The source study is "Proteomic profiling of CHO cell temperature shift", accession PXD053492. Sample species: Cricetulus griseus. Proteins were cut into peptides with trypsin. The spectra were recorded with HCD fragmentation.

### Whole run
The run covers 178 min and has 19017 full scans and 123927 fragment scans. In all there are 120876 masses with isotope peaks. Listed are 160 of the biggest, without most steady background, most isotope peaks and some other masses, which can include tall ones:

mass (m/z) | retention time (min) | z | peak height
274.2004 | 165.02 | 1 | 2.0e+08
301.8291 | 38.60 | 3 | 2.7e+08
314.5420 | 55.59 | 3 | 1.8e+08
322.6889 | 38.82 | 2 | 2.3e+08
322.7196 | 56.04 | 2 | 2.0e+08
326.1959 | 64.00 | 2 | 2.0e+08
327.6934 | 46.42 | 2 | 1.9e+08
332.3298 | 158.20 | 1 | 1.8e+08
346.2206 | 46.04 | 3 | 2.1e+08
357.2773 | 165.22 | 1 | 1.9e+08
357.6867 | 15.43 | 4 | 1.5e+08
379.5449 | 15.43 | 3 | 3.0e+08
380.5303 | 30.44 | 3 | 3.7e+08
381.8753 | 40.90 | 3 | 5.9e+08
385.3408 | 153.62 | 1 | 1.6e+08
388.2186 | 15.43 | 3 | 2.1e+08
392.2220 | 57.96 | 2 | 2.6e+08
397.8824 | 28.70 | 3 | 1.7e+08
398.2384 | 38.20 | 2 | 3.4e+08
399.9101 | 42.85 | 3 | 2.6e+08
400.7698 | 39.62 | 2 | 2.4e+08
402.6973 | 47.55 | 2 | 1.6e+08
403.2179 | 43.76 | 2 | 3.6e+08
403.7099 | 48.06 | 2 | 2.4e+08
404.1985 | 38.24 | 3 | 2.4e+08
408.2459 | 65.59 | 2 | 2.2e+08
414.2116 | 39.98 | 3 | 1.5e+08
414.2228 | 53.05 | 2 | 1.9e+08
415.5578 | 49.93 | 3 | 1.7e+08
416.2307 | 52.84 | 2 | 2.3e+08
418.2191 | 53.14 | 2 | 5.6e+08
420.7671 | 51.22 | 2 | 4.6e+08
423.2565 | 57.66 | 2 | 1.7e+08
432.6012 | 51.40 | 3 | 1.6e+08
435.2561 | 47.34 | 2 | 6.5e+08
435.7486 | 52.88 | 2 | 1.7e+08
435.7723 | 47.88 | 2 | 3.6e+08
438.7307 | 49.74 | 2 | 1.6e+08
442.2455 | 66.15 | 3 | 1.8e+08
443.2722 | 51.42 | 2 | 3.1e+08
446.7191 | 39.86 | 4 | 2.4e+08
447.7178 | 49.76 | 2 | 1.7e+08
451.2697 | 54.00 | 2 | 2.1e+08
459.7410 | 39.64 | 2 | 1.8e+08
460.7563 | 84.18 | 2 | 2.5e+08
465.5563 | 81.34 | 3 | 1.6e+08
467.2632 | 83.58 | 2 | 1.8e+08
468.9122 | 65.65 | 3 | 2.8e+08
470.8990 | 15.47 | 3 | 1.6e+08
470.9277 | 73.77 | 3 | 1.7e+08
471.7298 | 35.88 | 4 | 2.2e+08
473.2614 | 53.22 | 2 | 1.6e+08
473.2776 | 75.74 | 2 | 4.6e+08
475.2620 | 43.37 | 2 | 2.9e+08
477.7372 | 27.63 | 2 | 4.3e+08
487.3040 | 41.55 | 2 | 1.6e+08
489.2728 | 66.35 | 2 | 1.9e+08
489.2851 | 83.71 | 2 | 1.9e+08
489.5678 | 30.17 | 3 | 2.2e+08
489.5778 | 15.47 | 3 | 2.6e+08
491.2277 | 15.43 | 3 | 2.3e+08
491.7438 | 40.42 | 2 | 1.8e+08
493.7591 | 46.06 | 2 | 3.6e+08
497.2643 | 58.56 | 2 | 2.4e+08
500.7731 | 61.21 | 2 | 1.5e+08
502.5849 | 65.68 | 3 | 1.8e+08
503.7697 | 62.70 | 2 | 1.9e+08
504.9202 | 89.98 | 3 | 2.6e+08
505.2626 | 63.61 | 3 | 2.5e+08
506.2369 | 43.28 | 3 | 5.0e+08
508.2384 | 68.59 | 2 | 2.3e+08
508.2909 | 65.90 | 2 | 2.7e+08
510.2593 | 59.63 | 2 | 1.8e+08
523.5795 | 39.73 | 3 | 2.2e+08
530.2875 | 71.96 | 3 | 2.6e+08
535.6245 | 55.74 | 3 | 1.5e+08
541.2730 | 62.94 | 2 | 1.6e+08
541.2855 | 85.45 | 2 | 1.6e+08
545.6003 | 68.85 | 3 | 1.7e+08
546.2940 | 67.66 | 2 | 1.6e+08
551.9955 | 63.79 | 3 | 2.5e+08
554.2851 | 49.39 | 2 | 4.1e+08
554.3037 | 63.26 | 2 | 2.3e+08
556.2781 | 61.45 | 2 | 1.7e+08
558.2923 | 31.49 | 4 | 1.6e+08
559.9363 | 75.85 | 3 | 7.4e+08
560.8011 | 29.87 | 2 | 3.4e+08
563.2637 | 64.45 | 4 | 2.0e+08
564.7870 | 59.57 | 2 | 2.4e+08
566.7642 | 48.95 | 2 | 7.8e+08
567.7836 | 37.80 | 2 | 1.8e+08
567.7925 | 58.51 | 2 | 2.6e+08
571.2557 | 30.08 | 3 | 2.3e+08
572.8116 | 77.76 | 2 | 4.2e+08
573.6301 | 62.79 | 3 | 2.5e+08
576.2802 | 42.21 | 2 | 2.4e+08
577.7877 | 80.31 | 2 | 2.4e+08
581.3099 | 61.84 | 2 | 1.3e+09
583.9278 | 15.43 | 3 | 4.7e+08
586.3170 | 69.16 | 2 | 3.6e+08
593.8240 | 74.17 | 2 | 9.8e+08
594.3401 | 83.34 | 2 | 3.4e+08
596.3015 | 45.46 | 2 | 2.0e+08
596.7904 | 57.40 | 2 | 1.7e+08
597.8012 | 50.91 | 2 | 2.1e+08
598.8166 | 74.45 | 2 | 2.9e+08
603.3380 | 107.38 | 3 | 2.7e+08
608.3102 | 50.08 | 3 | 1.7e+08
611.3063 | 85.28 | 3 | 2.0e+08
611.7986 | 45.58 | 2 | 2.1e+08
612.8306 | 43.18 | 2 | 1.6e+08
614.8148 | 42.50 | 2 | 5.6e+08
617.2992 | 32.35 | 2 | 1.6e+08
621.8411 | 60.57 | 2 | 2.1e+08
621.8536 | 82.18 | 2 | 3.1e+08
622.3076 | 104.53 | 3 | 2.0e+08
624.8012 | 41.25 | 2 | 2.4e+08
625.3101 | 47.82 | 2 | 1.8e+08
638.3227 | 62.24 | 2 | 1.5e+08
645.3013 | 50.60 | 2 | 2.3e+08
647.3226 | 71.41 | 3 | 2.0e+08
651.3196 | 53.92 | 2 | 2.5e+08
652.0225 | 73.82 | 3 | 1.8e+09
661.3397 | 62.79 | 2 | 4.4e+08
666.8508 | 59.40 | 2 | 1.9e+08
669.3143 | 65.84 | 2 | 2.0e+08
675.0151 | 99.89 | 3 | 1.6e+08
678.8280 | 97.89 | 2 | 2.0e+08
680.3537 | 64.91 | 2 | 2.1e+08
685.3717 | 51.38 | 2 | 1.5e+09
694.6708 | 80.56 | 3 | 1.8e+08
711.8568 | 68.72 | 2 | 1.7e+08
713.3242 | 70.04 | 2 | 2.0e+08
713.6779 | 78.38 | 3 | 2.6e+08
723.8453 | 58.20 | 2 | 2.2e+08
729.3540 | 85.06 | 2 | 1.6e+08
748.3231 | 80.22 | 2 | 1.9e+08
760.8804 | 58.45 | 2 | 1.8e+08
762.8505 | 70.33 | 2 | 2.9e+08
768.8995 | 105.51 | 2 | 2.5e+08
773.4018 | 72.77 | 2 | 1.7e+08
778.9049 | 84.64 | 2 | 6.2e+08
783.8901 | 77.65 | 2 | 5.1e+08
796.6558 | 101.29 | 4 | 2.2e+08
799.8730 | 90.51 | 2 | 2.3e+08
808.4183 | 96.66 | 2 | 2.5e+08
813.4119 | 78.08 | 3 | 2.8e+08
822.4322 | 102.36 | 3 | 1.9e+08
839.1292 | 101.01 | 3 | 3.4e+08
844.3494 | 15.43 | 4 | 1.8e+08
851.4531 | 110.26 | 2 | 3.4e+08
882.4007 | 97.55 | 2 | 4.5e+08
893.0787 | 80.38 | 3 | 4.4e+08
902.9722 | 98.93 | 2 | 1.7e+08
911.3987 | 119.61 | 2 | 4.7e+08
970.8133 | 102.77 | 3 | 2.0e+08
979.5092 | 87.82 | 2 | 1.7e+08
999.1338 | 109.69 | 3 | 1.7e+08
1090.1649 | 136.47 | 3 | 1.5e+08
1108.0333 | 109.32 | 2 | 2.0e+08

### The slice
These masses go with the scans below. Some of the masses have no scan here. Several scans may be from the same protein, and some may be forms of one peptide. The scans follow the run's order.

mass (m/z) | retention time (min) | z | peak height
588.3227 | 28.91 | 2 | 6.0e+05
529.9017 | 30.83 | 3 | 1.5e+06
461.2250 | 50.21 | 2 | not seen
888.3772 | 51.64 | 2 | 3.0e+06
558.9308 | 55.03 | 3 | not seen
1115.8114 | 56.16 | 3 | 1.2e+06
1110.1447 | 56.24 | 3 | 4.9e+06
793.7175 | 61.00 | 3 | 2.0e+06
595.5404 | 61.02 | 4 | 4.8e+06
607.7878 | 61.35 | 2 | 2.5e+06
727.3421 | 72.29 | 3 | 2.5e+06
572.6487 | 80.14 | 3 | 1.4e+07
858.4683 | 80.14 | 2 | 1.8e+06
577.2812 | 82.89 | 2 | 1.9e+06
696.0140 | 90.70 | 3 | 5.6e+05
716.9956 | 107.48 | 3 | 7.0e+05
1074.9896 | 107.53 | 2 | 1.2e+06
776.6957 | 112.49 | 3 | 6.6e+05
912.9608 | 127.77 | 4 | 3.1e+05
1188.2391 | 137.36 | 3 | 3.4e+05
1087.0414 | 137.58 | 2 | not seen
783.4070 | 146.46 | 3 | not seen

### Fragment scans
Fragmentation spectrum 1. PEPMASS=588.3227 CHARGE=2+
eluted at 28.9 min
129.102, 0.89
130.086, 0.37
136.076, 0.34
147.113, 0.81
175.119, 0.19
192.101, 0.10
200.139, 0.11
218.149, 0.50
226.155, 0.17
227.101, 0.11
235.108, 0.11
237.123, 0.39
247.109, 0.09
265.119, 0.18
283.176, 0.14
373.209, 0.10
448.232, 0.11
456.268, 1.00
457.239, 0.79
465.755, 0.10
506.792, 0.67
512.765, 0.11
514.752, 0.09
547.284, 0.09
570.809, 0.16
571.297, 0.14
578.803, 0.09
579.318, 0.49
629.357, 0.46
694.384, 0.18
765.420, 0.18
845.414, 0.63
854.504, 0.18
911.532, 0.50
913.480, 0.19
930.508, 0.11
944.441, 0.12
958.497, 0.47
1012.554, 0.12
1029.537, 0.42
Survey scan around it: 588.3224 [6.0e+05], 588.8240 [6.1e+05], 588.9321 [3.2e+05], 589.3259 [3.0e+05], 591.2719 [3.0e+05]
Peak assignments: [(147.113, "y1 +K"), (218.149, "y2 +A"), (629.357, "y6"), (854.504, "y8 +PK"), (911.532, "y9 +G"), (456.268, "y9++"), (506.792, "y10++ +T"), (265.119, "b2 +YT"), (547.284, "b5 +GPK"), (845.414, "b8 +PSN"), (958.497, "b9 +L"), (1029.537, "b10 +A"), (129.102, "y1-H2O"), (130.086, "y1-NH3"), (200.139, "y2-H2O"), (247.109, "b2-H2O"), (237.123, "a2"), (930.508, "a9"), (579.318, "precursor-H2O++"), (226.155, "internal PK"), (283.176, "internal GPK"), (136.076, "imm(Y)")]
Proposed peptide: YTGPKPSNLAK - 99%

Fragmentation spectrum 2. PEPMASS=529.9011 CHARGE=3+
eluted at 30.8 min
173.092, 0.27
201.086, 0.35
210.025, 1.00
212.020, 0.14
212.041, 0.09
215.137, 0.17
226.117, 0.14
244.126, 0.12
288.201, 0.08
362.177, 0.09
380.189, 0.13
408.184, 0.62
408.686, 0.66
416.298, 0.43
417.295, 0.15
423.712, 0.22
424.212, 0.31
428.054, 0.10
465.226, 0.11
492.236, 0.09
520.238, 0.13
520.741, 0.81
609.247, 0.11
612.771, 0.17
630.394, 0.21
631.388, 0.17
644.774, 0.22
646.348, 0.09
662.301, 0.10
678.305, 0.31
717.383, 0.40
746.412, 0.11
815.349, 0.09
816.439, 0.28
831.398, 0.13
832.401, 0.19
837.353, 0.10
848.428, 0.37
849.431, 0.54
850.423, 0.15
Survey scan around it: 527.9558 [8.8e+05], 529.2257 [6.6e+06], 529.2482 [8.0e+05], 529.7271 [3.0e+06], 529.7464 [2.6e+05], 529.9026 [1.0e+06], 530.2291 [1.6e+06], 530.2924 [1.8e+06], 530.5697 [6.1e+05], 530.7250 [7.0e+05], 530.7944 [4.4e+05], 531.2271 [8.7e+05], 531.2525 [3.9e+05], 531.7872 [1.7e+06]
Peak assignments: [(837.353, "y7"), (609.247, "y11++"), (644.774, "y12++ +A"), (201.086, "b2 +AE"), (424.212, "b5-H2O"), (173.092, "a2")]
Proposed peptide: AEVAAGDHPTDTEM[Oxidation]K - 90%

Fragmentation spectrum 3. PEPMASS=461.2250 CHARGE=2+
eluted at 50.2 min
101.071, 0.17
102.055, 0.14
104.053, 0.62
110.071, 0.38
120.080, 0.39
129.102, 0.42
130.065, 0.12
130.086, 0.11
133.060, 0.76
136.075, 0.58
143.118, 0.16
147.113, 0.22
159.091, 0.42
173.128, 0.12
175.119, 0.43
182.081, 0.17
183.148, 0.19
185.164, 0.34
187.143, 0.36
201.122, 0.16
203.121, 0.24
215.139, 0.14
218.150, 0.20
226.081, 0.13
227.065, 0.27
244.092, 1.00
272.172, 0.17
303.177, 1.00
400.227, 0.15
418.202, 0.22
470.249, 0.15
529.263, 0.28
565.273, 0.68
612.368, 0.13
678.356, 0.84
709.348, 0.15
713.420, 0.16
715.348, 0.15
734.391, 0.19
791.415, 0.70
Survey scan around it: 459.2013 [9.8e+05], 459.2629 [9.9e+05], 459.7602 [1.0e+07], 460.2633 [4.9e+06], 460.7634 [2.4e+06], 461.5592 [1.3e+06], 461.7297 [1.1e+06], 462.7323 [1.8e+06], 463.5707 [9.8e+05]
Peak assignments: [(175.119, "y1 +R"), (303.177, "y2 +Q"), (418.202, "y3 +D"), (565.273, "y4 +F"), (678.356, "y5 +L"), (244.092, "b2 +DQ"), (226.081, "b2-H2O"), (227.065, "b2-NH3"), (101.071, "imm(Q)"), (120.080, "imm(F)")]
Proposed peptide: DQLFDQR - 99%

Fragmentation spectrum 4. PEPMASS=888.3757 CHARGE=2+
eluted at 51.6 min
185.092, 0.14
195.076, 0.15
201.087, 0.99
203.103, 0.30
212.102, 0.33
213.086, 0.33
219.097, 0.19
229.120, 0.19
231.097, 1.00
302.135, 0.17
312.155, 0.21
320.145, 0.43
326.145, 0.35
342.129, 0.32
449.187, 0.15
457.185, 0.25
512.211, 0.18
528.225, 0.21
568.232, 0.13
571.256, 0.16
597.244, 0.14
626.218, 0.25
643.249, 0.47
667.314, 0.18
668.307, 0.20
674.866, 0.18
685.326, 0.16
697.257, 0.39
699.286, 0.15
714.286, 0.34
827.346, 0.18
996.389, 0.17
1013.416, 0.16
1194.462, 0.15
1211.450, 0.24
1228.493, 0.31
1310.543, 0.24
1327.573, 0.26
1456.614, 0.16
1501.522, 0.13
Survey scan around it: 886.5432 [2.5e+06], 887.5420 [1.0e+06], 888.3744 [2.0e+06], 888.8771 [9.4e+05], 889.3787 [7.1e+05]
Peak assignments: [(219.097, "y2 +EA"), (320.145, "y3 +T"), (449.187, "y4 +E"), (512.211, "b5"), (643.249, "b6 +M"), (714.286, "b7 +A"), (1013.416, "b10 +GNQ"), (1228.493, "b12 +SQ"), (1327.573, "b13 +V"), (1456.614, "b14 +E"), (201.087, "y2-H2O"), (302.135, "y3-H2O"), (626.218, "b6-NH3"), (697.257, "b7-NH3"), (996.389, "b10-NH3"), (1310.543, "b13-NH3"), (203.103, "internal ET-CO"), (212.102, "internal PN"), (213.086, "internal ET-H2O"), (229.120, "internal VE"), (231.097, "internal ET"), (326.145, "internal PNN"), (457.185, "internal PNNM"), (528.225, "internal PNNMA")]
Proposed peptide: GEPNNMAGNQSQVETEA - 99%

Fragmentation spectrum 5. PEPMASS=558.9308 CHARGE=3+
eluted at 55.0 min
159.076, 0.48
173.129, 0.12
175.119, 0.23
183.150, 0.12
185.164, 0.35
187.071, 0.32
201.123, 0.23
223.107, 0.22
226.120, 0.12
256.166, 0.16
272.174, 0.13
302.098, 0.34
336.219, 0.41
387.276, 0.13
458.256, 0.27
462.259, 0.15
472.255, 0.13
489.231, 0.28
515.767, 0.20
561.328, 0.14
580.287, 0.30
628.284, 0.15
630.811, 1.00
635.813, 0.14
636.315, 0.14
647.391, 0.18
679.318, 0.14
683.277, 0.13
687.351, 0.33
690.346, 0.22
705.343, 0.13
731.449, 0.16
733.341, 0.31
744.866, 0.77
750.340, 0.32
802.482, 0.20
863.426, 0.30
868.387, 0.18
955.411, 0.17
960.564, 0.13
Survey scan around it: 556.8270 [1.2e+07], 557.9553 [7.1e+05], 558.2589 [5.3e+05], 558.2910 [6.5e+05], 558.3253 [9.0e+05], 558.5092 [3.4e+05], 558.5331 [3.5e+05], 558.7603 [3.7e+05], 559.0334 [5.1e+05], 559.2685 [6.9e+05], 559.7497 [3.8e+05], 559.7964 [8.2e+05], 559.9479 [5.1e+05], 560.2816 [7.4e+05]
Peak assignments: [(175.119, "y1 +R"), (336.219, "y6++"), (458.256, "y8++ +ED"), (515.767, "y9++ +D"), (580.287, "y10++ +E"), (630.811, "y11++ +T"), (687.351, "y12++ +L"), (744.866, "y13++ +D"), (187.071, "b2 +GE"), (302.098, "b3 +D"), (159.076, "a2")]
Proposed peptide: GEDLTEDEDGGIIRR - 90%

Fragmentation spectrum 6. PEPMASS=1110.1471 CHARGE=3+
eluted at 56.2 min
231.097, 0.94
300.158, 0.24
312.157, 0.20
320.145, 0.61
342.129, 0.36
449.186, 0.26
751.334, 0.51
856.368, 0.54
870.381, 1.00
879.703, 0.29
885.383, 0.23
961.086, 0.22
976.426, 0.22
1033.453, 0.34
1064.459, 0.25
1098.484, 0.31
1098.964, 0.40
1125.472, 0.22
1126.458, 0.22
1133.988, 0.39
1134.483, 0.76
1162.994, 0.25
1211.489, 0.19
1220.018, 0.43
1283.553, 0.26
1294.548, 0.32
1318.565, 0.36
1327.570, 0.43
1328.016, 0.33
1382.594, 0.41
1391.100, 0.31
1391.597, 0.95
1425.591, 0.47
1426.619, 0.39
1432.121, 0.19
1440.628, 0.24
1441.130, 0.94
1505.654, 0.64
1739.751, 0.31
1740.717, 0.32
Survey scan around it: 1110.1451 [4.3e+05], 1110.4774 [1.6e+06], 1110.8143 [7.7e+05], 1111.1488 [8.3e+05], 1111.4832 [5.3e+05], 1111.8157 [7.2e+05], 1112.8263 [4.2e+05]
Peak assignments: [(320.145, "y3 +TEA"), (449.186, "y4 +E"), (300.158, "b3 +AEV"), (751.334, "b8"), (1064.459, "b11 +PTD"), (1294.548, "b13 +TE"), (1425.591, "b14 +M"), (1739.751, "b17 +KGE"), (870.381, "b17++"), (1098.484, "b21++"), (1133.988, "b22++ +A"), (1283.553, "b25++ +GNQ"), (1391.100, "b27++ +SQ"), (1440.628, "b28++ +V"), (1125.472, "b22-NH3++"), (1318.565, "b26-NH3++"), (1382.594, "b27-NH3++"), (1432.121, "b28-NH3++"), (231.097, "internal TE"), (1134.483, "b22++ iso1"), (1391.597, "b27++ iso1")]
Proposed peptide: AEVAAGDHPTDTEMKGEPNNMAGNQSQVETEA - 90%

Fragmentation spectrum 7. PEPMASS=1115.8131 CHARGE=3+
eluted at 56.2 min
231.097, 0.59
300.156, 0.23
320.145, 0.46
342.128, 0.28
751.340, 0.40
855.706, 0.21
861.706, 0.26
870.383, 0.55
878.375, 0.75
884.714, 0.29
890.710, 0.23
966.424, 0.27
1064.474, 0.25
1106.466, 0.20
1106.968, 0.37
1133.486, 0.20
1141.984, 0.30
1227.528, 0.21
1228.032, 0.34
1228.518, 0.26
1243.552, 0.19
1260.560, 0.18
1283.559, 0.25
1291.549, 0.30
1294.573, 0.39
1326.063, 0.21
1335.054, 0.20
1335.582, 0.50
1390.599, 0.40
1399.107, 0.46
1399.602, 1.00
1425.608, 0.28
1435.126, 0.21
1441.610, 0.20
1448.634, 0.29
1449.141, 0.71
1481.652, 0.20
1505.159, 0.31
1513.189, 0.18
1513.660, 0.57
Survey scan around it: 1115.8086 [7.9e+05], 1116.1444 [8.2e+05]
Peak assignments: [(320.145, "y3 +TEA"), (1133.486, "y11"), (300.156, "b3 +AEV"), (751.340, "b8"), (1064.474, "b11 +PTD"), (1294.573, "b13 +TE"), (1425.608, "b14 +M"), (870.383, "b17++ +KGE"), (1106.466, "b21++"), (1141.984, "b22++ +A"), (1227.528, "b24++ +GN"), (1291.549, "b25++ +Q"), (1335.054, "b26++ +S"), (1399.107, "b27++ +Q"), (1448.634, "b28++ +V"), (1326.063, "b26-H2O++"), (1390.599, "b27-NH3++"), (1106.968, "b21++ iso1"), (1228.032, "b24++ iso1"), (1399.602, "b27++ iso1"), (1449.141, "b28++ iso1")]
Proposed peptide: AEVAAGDHPTDTEMKGEPNNM[Oxidation]AGNQSQVETEA at M+1 - 80%; AEVAAGDHPTDTEM[Oxidation]KGEPNNMAGNQSQVETEA at M+1 - 10%

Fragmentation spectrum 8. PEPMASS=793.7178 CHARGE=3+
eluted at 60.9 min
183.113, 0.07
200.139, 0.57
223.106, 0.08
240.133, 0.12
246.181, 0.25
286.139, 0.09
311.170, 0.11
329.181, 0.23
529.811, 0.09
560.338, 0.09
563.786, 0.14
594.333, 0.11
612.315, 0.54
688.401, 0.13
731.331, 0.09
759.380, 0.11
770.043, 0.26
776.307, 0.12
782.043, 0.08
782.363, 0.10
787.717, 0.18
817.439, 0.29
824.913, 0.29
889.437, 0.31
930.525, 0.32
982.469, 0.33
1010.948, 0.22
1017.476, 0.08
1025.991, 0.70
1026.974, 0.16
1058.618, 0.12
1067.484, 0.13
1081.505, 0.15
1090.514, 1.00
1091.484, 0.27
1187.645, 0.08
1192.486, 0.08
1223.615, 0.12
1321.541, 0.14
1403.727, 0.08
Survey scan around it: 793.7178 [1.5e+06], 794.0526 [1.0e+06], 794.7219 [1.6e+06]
Peak assignments: [(246.181, "y2 +VK"), (560.338, "y5 +SNI"), (688.401, "y6 +Q"), (817.439, "y7 +E"), (930.525, "y8 +L"), (1058.618, "y9 +K"), (529.811, "y9++"), (1187.645, "y10 +E"), (594.333, "y10++"), (1403.727, "y12 +SE"), (759.380, "y13++ +N"), (824.913, "y14++ +M"), (889.437, "y15++ +E"), (982.469, "y16++ +W"), (1025.991, "y17++ +S"), (1090.514, "y18++ +E"), (770.043, "y19+++ +K"), (200.139, "b2 +AK"), (329.181, "b3 +E"), (731.331, "b6 +SWE"), (1192.486, "b10"), (1321.541, "b11 +E"), (1010.948, "b17++"), (1067.484, "b18++ +I"), (1017.476, "y17-NH3++"), (1081.505, "y18-H2O++"), (183.113, "b2-NH3"), (311.170, "b3-H2O"), (787.717, "precursor-H2O+++")]
Proposed peptide: AKESWEMNSEEKLEQSNIVK - 99%

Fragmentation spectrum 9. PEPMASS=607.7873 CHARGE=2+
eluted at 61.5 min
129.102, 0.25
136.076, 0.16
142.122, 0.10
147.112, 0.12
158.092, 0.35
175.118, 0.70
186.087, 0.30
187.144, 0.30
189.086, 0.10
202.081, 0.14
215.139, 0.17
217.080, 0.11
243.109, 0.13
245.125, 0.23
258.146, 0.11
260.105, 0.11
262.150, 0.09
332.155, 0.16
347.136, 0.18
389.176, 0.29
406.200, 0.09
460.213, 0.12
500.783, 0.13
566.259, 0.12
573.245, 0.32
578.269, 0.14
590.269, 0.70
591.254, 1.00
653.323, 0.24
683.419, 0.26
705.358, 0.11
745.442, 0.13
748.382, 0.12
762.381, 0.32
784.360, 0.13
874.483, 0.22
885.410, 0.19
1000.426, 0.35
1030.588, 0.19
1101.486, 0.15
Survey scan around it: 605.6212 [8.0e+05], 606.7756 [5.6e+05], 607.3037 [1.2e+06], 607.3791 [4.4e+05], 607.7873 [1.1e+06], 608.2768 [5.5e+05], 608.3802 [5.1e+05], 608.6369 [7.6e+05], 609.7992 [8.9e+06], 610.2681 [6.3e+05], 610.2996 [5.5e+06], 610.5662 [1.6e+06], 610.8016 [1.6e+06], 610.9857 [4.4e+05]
Peak assignments: [(175.118, "y1 +R"), (653.323, "y5"), (784.360, "y6 +M"), (885.410, "y7 +T"), (1101.486, "y9 +TD"), (215.139, "b2 +LT"), (158.092, "y1-NH3"), (187.144, "a2")]
Proposed peptide: LTDTMTFTER - 99%

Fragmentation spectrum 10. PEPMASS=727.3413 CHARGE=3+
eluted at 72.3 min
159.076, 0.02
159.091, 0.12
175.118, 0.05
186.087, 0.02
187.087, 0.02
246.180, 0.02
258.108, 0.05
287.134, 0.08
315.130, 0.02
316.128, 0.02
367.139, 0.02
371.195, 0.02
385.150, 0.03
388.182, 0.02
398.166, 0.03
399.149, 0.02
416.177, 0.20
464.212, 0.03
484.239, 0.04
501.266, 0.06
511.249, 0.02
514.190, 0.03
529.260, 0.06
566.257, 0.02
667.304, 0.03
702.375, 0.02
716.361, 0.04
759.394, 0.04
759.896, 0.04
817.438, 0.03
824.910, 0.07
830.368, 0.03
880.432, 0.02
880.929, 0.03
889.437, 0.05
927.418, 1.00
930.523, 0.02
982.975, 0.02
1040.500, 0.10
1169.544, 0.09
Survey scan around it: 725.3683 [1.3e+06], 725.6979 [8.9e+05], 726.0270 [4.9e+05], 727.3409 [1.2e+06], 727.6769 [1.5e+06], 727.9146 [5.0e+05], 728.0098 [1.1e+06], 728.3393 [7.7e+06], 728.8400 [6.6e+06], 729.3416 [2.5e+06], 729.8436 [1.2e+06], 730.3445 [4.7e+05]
Relative to scan 8, this peptide measures about 199.13 Da lighter. Shared peaks include that scan's y2, y7, y8, y13++, y14++ and y15++.
Peak assignments: [(246.180, "y2 +VK"), (817.438, "y7"), (930.523, "y8 +L"), (702.375, "y12++"), (759.394, "y13++ +N"), (824.910, "y14++ +M"), (889.437, "y15++ +E"), (880.432, "y15-H2O++"), (880.929, "y15-NH3++"), (385.150, "b3-H2O"), (514.190, "b4-H2O"), (159.091, "imm(W)"), (759.896, "y13++ iso1")]
Proposed peptide: ESWEMNSEEKLEQSNIVK - 90%
Apparently also in the isolation window: TGQEIPYTFEDR (2+, m/z 728.34): b2 159.076, y1 175.118, b3 287.134, b4 416.177, b5 529.260, y4 566.257, y5 667.304, y6 830.368, y7 927.418, y8 1040.500, y9 1169.544

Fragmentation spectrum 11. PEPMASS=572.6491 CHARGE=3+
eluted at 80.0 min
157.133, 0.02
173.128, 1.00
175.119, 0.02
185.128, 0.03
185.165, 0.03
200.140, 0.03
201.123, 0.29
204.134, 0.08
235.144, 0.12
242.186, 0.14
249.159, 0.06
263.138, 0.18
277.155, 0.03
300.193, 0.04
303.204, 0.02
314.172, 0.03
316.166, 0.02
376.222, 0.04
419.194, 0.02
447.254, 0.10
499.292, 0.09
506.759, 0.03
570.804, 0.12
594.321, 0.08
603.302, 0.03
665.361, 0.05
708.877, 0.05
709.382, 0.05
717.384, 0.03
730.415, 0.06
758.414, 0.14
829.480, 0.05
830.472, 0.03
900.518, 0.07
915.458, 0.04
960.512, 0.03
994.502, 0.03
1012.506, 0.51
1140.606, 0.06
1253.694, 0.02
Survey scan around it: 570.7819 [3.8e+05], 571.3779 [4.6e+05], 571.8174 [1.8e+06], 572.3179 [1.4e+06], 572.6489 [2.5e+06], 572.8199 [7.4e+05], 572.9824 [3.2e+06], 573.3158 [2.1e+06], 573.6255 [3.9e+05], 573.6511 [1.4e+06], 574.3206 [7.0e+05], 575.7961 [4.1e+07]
Peak assignments: [(204.134, "y2 +GK"), (303.204, "y3 +V"), (447.254, "y5 +GS"), (594.321, "y6 +F"), (665.361, "y7 +A"), (915.458, "y9 +SY"), (1012.506, "y10 +P"), (506.759, "y10++"), (1140.606, "y11 +K"), (570.804, "y11++"), (1253.694, "y12 +L"), (708.877, "y13++ +Y"), (758.414, "y14++ +V"), (201.123, "b2 +SI"), (300.193, "b3 +V"), (994.502, "y10-H2O"), (173.128, "a2"), (235.144, "internal VY-CO"), (242.186, "internal LK"), (249.159, "internal YL-CO"), (263.138, "internal VY"), (277.155, "internal YL"), (376.222, "internal IVY"), (419.194, "internal PSYA"), (709.382, "y13++ iso1")]
Proposed peptide: SIVYLKPSYAFGSVGK - 99%

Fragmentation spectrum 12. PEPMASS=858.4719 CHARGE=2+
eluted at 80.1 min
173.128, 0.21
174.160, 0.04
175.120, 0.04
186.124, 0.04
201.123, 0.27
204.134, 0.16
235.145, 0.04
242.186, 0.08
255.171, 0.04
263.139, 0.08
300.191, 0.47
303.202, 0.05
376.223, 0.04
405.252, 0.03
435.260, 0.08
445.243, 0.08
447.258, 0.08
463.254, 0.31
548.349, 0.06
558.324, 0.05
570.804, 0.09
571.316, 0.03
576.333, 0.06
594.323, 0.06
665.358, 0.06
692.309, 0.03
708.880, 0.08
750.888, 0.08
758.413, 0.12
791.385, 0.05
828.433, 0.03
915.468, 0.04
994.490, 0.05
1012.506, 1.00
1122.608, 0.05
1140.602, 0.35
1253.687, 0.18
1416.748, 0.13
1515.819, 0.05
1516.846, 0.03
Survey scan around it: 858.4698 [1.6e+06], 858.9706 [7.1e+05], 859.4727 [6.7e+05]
The same neutral mass as scan 11, at another charge and at about the same time. Shared peaks include scan 11's y6, y7, y10, y11, y11++, y12, y13++ and y14++.
Peak assignments: [(204.134, "y2 +GK"), (303.202, "y3 +V"), (447.258, "y5 +GS"), (594.323, "y6 +F"), (665.358, "y7 +A"), (1012.506, "y10 +PSY"), (1140.602, "y11 +K"), (570.804, "y11++"), (1253.687, "y12 +L"), (1416.748, "y13 +Y"), (708.880, "y13++"), (1515.819, "y14 +V"), (758.413, "y14++"), (201.123, "b2 +SI"), (300.191, "b3 +V"), (463.254, "b4 +Y"), (576.333, "b5 +L"), (1122.608, "b10"), (186.124, "y2-H2O"), (994.490, "y10-H2O"), (445.243, "b4-H2O"), (558.324, "b5-H2O"), (173.128, "a2"), (435.260, "a4"), (235.145, "internal VY-CO"), (242.186, "internal LK"), (263.139, "internal VY"), (376.223, "internal IVY"), (405.252, "internal YLK")]
Proposed peptide: SIVYLKPSYAFGSVGK - 99%

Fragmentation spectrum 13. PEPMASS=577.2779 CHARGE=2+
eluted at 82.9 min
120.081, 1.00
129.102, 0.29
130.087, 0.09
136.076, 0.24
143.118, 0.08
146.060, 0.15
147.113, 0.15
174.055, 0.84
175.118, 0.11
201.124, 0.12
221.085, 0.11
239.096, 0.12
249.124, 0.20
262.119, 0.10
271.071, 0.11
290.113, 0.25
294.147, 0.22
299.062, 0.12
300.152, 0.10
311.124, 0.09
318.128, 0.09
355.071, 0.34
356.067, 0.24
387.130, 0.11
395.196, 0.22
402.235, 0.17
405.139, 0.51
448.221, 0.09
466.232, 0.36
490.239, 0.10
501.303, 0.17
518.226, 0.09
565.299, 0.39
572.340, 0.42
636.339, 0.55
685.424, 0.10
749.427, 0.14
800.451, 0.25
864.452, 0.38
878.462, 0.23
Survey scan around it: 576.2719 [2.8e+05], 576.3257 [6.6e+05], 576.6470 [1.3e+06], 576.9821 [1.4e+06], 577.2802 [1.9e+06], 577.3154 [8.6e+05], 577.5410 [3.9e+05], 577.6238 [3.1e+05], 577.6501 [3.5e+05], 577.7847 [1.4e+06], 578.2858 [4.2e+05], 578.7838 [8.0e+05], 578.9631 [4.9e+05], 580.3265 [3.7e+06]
Peak assignments: [(147.113, "y1 +K"), (294.147, "y2 +M[Oxidation]"), (395.196, "y3 +T"), (466.232, "y4 +A"), (565.299, "y5 +V"), (636.339, "y6 +A"), (749.427, "y7 +I"), (864.452, "y8 +D"), (290.113, "b2 +AW[Dioxidation]"), (405.139, "b3 +D"), (518.226, "b4 +I"), (129.102, "y1-H2O"), (130.087, "y1-NH3"), (402.235, "y4-CH4SO"), (448.221, "y4-H2O"), (501.303, "y5-CH4SO"), (572.340, "y6-CH4SO"), (685.424, "y7-CH4SO"), (800.451, "y8-CH4SO"), (387.130, "b3-H2O"), (262.119, "a2")]
Proposed peptide: AW[Dioxidation]DIAVATM[Oxidation]K - 90%

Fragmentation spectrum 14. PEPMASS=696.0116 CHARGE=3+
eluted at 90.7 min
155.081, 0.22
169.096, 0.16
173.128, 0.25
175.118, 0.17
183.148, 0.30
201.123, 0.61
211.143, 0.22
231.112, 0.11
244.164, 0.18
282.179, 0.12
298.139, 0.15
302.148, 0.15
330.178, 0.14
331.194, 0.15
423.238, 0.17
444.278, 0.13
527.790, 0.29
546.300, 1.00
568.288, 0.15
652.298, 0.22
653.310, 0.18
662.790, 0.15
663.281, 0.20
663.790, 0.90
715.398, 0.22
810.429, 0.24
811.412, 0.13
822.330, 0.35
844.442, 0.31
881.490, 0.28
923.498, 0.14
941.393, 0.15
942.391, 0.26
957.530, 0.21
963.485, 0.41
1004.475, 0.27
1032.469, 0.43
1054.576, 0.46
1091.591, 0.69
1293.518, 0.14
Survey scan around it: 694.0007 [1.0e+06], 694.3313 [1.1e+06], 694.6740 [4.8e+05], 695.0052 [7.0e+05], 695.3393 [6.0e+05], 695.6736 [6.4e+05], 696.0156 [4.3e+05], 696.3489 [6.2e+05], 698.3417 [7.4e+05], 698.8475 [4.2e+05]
Peak assignments: [(244.164, "y2 +PK"), (331.194, "y3 +S"), (444.278, "y4 +I"), (715.398, "y7 +GVD"), (844.442, "y8 +E"), (957.530, "y9 +L"), (1054.576, "y10 +P"), (527.790, "y10++"), (822.330, "b9"), (1032.469, "b11 +PL"), (963.485, "y19-H2O++"), (1004.475, "a11"), (282.179, "internal APL")]
Proposed peptide: AAENGAQSAPLPLEGVDISPK and a sodium ion in place of a proton (+21.982 Da), position not fixed by the fragments - 40%

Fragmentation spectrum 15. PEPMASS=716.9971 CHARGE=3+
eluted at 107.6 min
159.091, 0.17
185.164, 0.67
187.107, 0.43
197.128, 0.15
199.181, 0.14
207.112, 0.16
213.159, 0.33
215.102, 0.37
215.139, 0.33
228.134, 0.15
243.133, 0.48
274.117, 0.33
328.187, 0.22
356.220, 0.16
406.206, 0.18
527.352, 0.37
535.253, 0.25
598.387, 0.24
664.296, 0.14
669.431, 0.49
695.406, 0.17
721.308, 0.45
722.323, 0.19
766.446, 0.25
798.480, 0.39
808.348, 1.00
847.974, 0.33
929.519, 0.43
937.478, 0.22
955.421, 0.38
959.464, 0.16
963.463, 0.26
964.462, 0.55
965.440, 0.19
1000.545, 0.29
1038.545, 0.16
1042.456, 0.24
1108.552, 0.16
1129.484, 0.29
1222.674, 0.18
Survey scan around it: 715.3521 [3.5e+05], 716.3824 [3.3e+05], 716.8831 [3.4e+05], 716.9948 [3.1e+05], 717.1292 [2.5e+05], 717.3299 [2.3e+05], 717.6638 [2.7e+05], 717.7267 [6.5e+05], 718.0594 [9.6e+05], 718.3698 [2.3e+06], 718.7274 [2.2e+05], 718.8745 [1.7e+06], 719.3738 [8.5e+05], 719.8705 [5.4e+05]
Peak assignments: [(406.206, "y3 +MQK"), (535.253, "y4 +E"), (664.296, "y5 +E"), (721.308, "y6 +G"), (808.348, "y7 +S"), (955.421, "y8 +F"), (1042.456, "y9 +S"), (1129.484, "y10 +S"), (213.159, "b2 +IV"), (185.164, "a2"), (159.091, "imm(W)")]
Proposed peptide: IVSWLEYESSFSGEEMQK - 99%
Apparently also in the isolation window: DVLEPVKQELAMEAAPVLAK (3+, m/z 717.73): b2 215.102, b3 328.187, y5 527.352, y7 669.431, y10 1000.545, b9 1038.545, b11 1222.674

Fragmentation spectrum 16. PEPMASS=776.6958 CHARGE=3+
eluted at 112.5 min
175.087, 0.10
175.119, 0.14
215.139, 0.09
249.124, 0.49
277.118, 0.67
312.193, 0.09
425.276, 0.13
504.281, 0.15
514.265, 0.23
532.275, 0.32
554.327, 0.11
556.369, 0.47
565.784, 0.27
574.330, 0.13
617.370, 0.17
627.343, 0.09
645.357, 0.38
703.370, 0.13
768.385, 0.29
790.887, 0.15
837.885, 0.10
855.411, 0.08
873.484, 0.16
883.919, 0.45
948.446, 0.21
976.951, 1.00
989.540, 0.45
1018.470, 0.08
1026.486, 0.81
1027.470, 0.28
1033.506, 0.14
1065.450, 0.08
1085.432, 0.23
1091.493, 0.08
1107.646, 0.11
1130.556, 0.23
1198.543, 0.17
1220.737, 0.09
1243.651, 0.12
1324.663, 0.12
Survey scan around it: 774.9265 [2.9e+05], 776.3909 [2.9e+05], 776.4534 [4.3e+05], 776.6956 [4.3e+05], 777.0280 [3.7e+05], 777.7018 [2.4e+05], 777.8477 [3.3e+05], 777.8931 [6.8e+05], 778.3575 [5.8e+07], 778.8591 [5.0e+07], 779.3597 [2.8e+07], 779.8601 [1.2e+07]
Peak assignments: [(175.119, "y1 +R"), (574.330, "y5"), (703.370, "y6 +E"), (873.484, "y8 +GL"), (1033.506, "y9 +C[Carbamidomethyl]"), (1130.556, "y10 +P"), (565.784, "y10++"), (1243.651, "y11 +L"), (790.887, "y14++ +SLD[Cation:Na]"), (855.411, "y15++ +E"), (883.919, "y16++ +G"), (976.951, "y18++ +GE"), (1026.486, "y19++ +V"), (277.118, "b2 +FE"), (1085.432, "b10"), (249.124, "a2")]
Proposed peptide: FEVGEGESLDLPC[Carbamidomethyl]GLESAIQR and a sodium ion in place of a proton (+21.982 Da), position not fixed by the fragments - 90%

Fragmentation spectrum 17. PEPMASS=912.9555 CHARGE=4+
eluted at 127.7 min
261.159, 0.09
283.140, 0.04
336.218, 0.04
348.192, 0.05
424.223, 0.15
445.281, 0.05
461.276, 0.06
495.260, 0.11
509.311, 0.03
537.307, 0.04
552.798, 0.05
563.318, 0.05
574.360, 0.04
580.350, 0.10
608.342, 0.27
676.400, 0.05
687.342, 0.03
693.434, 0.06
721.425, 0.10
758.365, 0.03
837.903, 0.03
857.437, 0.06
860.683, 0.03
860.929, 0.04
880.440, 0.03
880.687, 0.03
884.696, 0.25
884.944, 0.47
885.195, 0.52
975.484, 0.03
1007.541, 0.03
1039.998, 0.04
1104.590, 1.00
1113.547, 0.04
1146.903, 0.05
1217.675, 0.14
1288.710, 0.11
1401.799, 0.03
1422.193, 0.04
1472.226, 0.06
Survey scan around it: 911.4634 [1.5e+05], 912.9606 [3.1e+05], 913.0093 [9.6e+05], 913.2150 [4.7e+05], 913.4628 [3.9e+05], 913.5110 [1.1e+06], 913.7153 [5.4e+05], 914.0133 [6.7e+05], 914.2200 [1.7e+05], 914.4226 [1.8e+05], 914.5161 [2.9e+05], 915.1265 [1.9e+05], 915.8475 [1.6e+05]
Peak assignments: [(336.218, "y6++"), (687.342, "y12++"), (837.903, "y15++ +GED"), (975.484, "y17++ +FK"), (1039.998, "y18++ +E"), (1113.547, "y19++ +F"), (1422.193, "y24++"), (1146.903, "y30+++"), (884.696, "y31++++ +P"), (1007.541, "b18-H2O++"), (884.944, "y31++++ iso1"), (885.195, "y31++++ iso2")]
Proposed peptide: IPPNATLVFEVELFEFKGEDLTEDEDGGIIRR - 90%

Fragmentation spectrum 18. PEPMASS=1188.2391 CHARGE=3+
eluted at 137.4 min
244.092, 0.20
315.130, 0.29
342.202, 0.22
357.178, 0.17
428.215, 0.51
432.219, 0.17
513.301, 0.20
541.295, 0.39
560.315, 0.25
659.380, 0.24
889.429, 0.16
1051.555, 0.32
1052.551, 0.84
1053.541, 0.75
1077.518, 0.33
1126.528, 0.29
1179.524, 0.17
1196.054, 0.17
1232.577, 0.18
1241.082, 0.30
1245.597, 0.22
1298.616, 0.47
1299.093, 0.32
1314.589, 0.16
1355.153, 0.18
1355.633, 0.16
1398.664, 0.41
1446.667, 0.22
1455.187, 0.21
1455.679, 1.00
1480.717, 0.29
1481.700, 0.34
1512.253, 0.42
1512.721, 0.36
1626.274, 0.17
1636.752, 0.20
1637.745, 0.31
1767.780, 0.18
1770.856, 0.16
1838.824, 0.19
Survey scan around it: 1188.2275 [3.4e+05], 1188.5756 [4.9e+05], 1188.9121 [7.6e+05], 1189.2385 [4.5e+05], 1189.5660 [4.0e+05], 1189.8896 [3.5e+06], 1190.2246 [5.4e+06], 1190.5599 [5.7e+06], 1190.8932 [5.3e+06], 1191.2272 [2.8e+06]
Peak assignments: [(432.219, "y3 +QER"), (560.315, "y4 +K"), (659.380, "y5 +V"), (889.429, "y7 +DD"), (1245.597, "y10 +NEL"), (1636.752, "y13 +FED"), (1767.780, "y14 +M"), (1838.824, "y15 +A"), (1455.187, "y25++"), (428.215, "b4"), (541.295, "b5 +L"), (1446.667, "y25-NH3++"), (1480.717, "b14-H2O"), (1481.700, "b14-NH3"), (513.301, "a5"), (315.130, "internal AQD"), (342.202, "internal DLI"), (357.178, "internal QDL"), (1637.745, "y13 iso1")]
Proposed peptide: IAQDLINSIDQTGELLAMFEDNELDDVKQER - 90%

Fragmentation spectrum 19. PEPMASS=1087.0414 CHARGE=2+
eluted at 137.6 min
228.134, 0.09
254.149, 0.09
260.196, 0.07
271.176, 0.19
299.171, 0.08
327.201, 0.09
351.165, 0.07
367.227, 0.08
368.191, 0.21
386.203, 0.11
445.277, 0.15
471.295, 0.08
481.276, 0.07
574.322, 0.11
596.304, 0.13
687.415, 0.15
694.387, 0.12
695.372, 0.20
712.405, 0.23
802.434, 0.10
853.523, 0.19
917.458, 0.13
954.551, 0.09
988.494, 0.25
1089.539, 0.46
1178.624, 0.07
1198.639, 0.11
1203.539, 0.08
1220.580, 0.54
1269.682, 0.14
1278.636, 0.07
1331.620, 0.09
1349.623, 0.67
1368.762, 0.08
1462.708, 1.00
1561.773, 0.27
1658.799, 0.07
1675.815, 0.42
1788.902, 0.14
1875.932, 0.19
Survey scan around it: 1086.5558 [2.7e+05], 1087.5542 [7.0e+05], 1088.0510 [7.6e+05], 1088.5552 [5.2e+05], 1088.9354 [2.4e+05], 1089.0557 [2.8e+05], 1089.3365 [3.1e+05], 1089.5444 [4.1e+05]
Peak assignments: no assignments
Proposed peptide: not identified

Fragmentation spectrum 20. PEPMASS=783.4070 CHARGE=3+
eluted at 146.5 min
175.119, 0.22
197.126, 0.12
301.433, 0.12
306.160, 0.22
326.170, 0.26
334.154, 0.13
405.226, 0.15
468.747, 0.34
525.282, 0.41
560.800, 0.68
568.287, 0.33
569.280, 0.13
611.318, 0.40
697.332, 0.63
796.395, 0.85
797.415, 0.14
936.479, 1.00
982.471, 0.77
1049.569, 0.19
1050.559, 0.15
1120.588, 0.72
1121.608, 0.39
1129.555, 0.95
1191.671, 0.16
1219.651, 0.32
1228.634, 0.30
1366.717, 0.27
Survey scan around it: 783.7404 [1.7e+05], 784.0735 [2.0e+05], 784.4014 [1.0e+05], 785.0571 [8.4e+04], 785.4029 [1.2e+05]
Peak assignments: [(175.119, "y1 +R"), (306.160, "y2 +M"), (405.226, "y3 +V"), (568.287, "y4 +Y"), (697.332, "y5 +E"), (796.395, "y6 +V"), (982.471, "y7 +W"), (1129.555, "y8 +F"), (1228.634, "y9 +V"), (611.318, "b5"), (936.479, "b8 +PLD"), (468.747, "b8++"), (1049.569, "b9 +L"), (525.282, "b9++"), (1120.588, "b10 +A"), (560.800, "b10++"), (1219.651, "b11 +V"), (1366.717, "b12 +F"), (1191.671, "a11"), (326.170, "internal PLD"), (334.154, "internal FW")]
Proposed peptide: DRPIEPLDLAVFWVEYVMR - 99%

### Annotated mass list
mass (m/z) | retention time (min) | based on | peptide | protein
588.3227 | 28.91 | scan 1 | YTGPKPSNLAK | UDP-glucuronosyltransferase (G3IET7)
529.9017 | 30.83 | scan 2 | AEVAAGDHPTDTEM[Oxidation]K | Fkbp4
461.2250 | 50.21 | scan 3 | DQLFDQR | Fkbp4
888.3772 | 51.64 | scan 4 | GEPNNMAGNQSQVETEA | Fkbp4
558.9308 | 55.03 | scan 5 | GEDLTEDEDGGIIRR | Fkbp4
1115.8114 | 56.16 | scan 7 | AEVAAGDHPTDTEMKGEPNNM[Oxidation]AGNQSQVETEA at M+1 (site uncertain) | Fkbp4
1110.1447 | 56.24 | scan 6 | AEVAAGDHPTDTEMKGEPNNMAGNQSQVETEA | Fkbp4
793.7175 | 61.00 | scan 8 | AKESWEMNSEEKLEQSNIVK | Fkbp4
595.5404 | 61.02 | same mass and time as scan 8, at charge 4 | AKESWEMNSEEKLEQSNIVK | Fkbp4
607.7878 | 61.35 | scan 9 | LTDTMTFTER | UDP-glucuronosyltransferase (G3IET7)
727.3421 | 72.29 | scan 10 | ESWEMNSEEKLEQSNIVK | Fkbp4
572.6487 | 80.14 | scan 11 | SIVYLKPSYAFGSVGK | Fkbp4
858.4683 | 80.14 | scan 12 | SIVYLKPSYAFGSVGK | Fkbp4
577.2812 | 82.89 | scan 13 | AW[Dioxidation]DIAVATM[Oxidation]K | Fkbp4
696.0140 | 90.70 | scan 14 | AAENGAQSAPLPLEGVDISPK + a sodium ion in place of a proton (+21.982 Da) (site open) (only a guess) | Fkbp4, if the peptide is right
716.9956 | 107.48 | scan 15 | IVSWLEYESSFSGEEMQK | Fkbp4
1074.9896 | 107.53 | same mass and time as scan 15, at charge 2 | IVSWLEYESSFSGEEMQK | Fkbp4
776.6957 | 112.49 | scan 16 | FEVGEGESLDLPC[Carbamidomethyl]GLESAIQR with a sodium ion in place of a proton (+21.982 Da) (unlocalised) | Fkbp4
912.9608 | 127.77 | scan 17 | IPPNATLVFEVELFEFKGEDLTEDEDGGIIRR | Fkbp4
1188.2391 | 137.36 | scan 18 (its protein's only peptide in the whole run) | IAQDLINSIDQTGELLAMFEDNELDDVKQER | Supt3h (rests on one peptide)
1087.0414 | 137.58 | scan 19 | not assigned | -
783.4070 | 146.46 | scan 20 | DRPIEPLDLAVFWVEYVMR | UDP-glucuronosyltransferase (G3IET7)

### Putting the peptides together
- Scans 1, 9 and 20: 3 peptides of UDP-glucuronosyltransferase (LOC100755423, G3IET7). These scans cover residues 202-211, 339-349 and 451-469 of its 535 residues.
- Scans 2, 3, 4, 5, 6, 7, 8, 10, 11, 12, 13, 15, 16 and 17: 12 peptides of peptidylprolyl isomerase (Fkbp4, A0A9J7JZX2). These scans cover residues 89-98, 122-153, 180-186, 190-210, 217-232, 255-274, 296-313 and 427-458 of its 458 residues. Scan 14 may belong here too.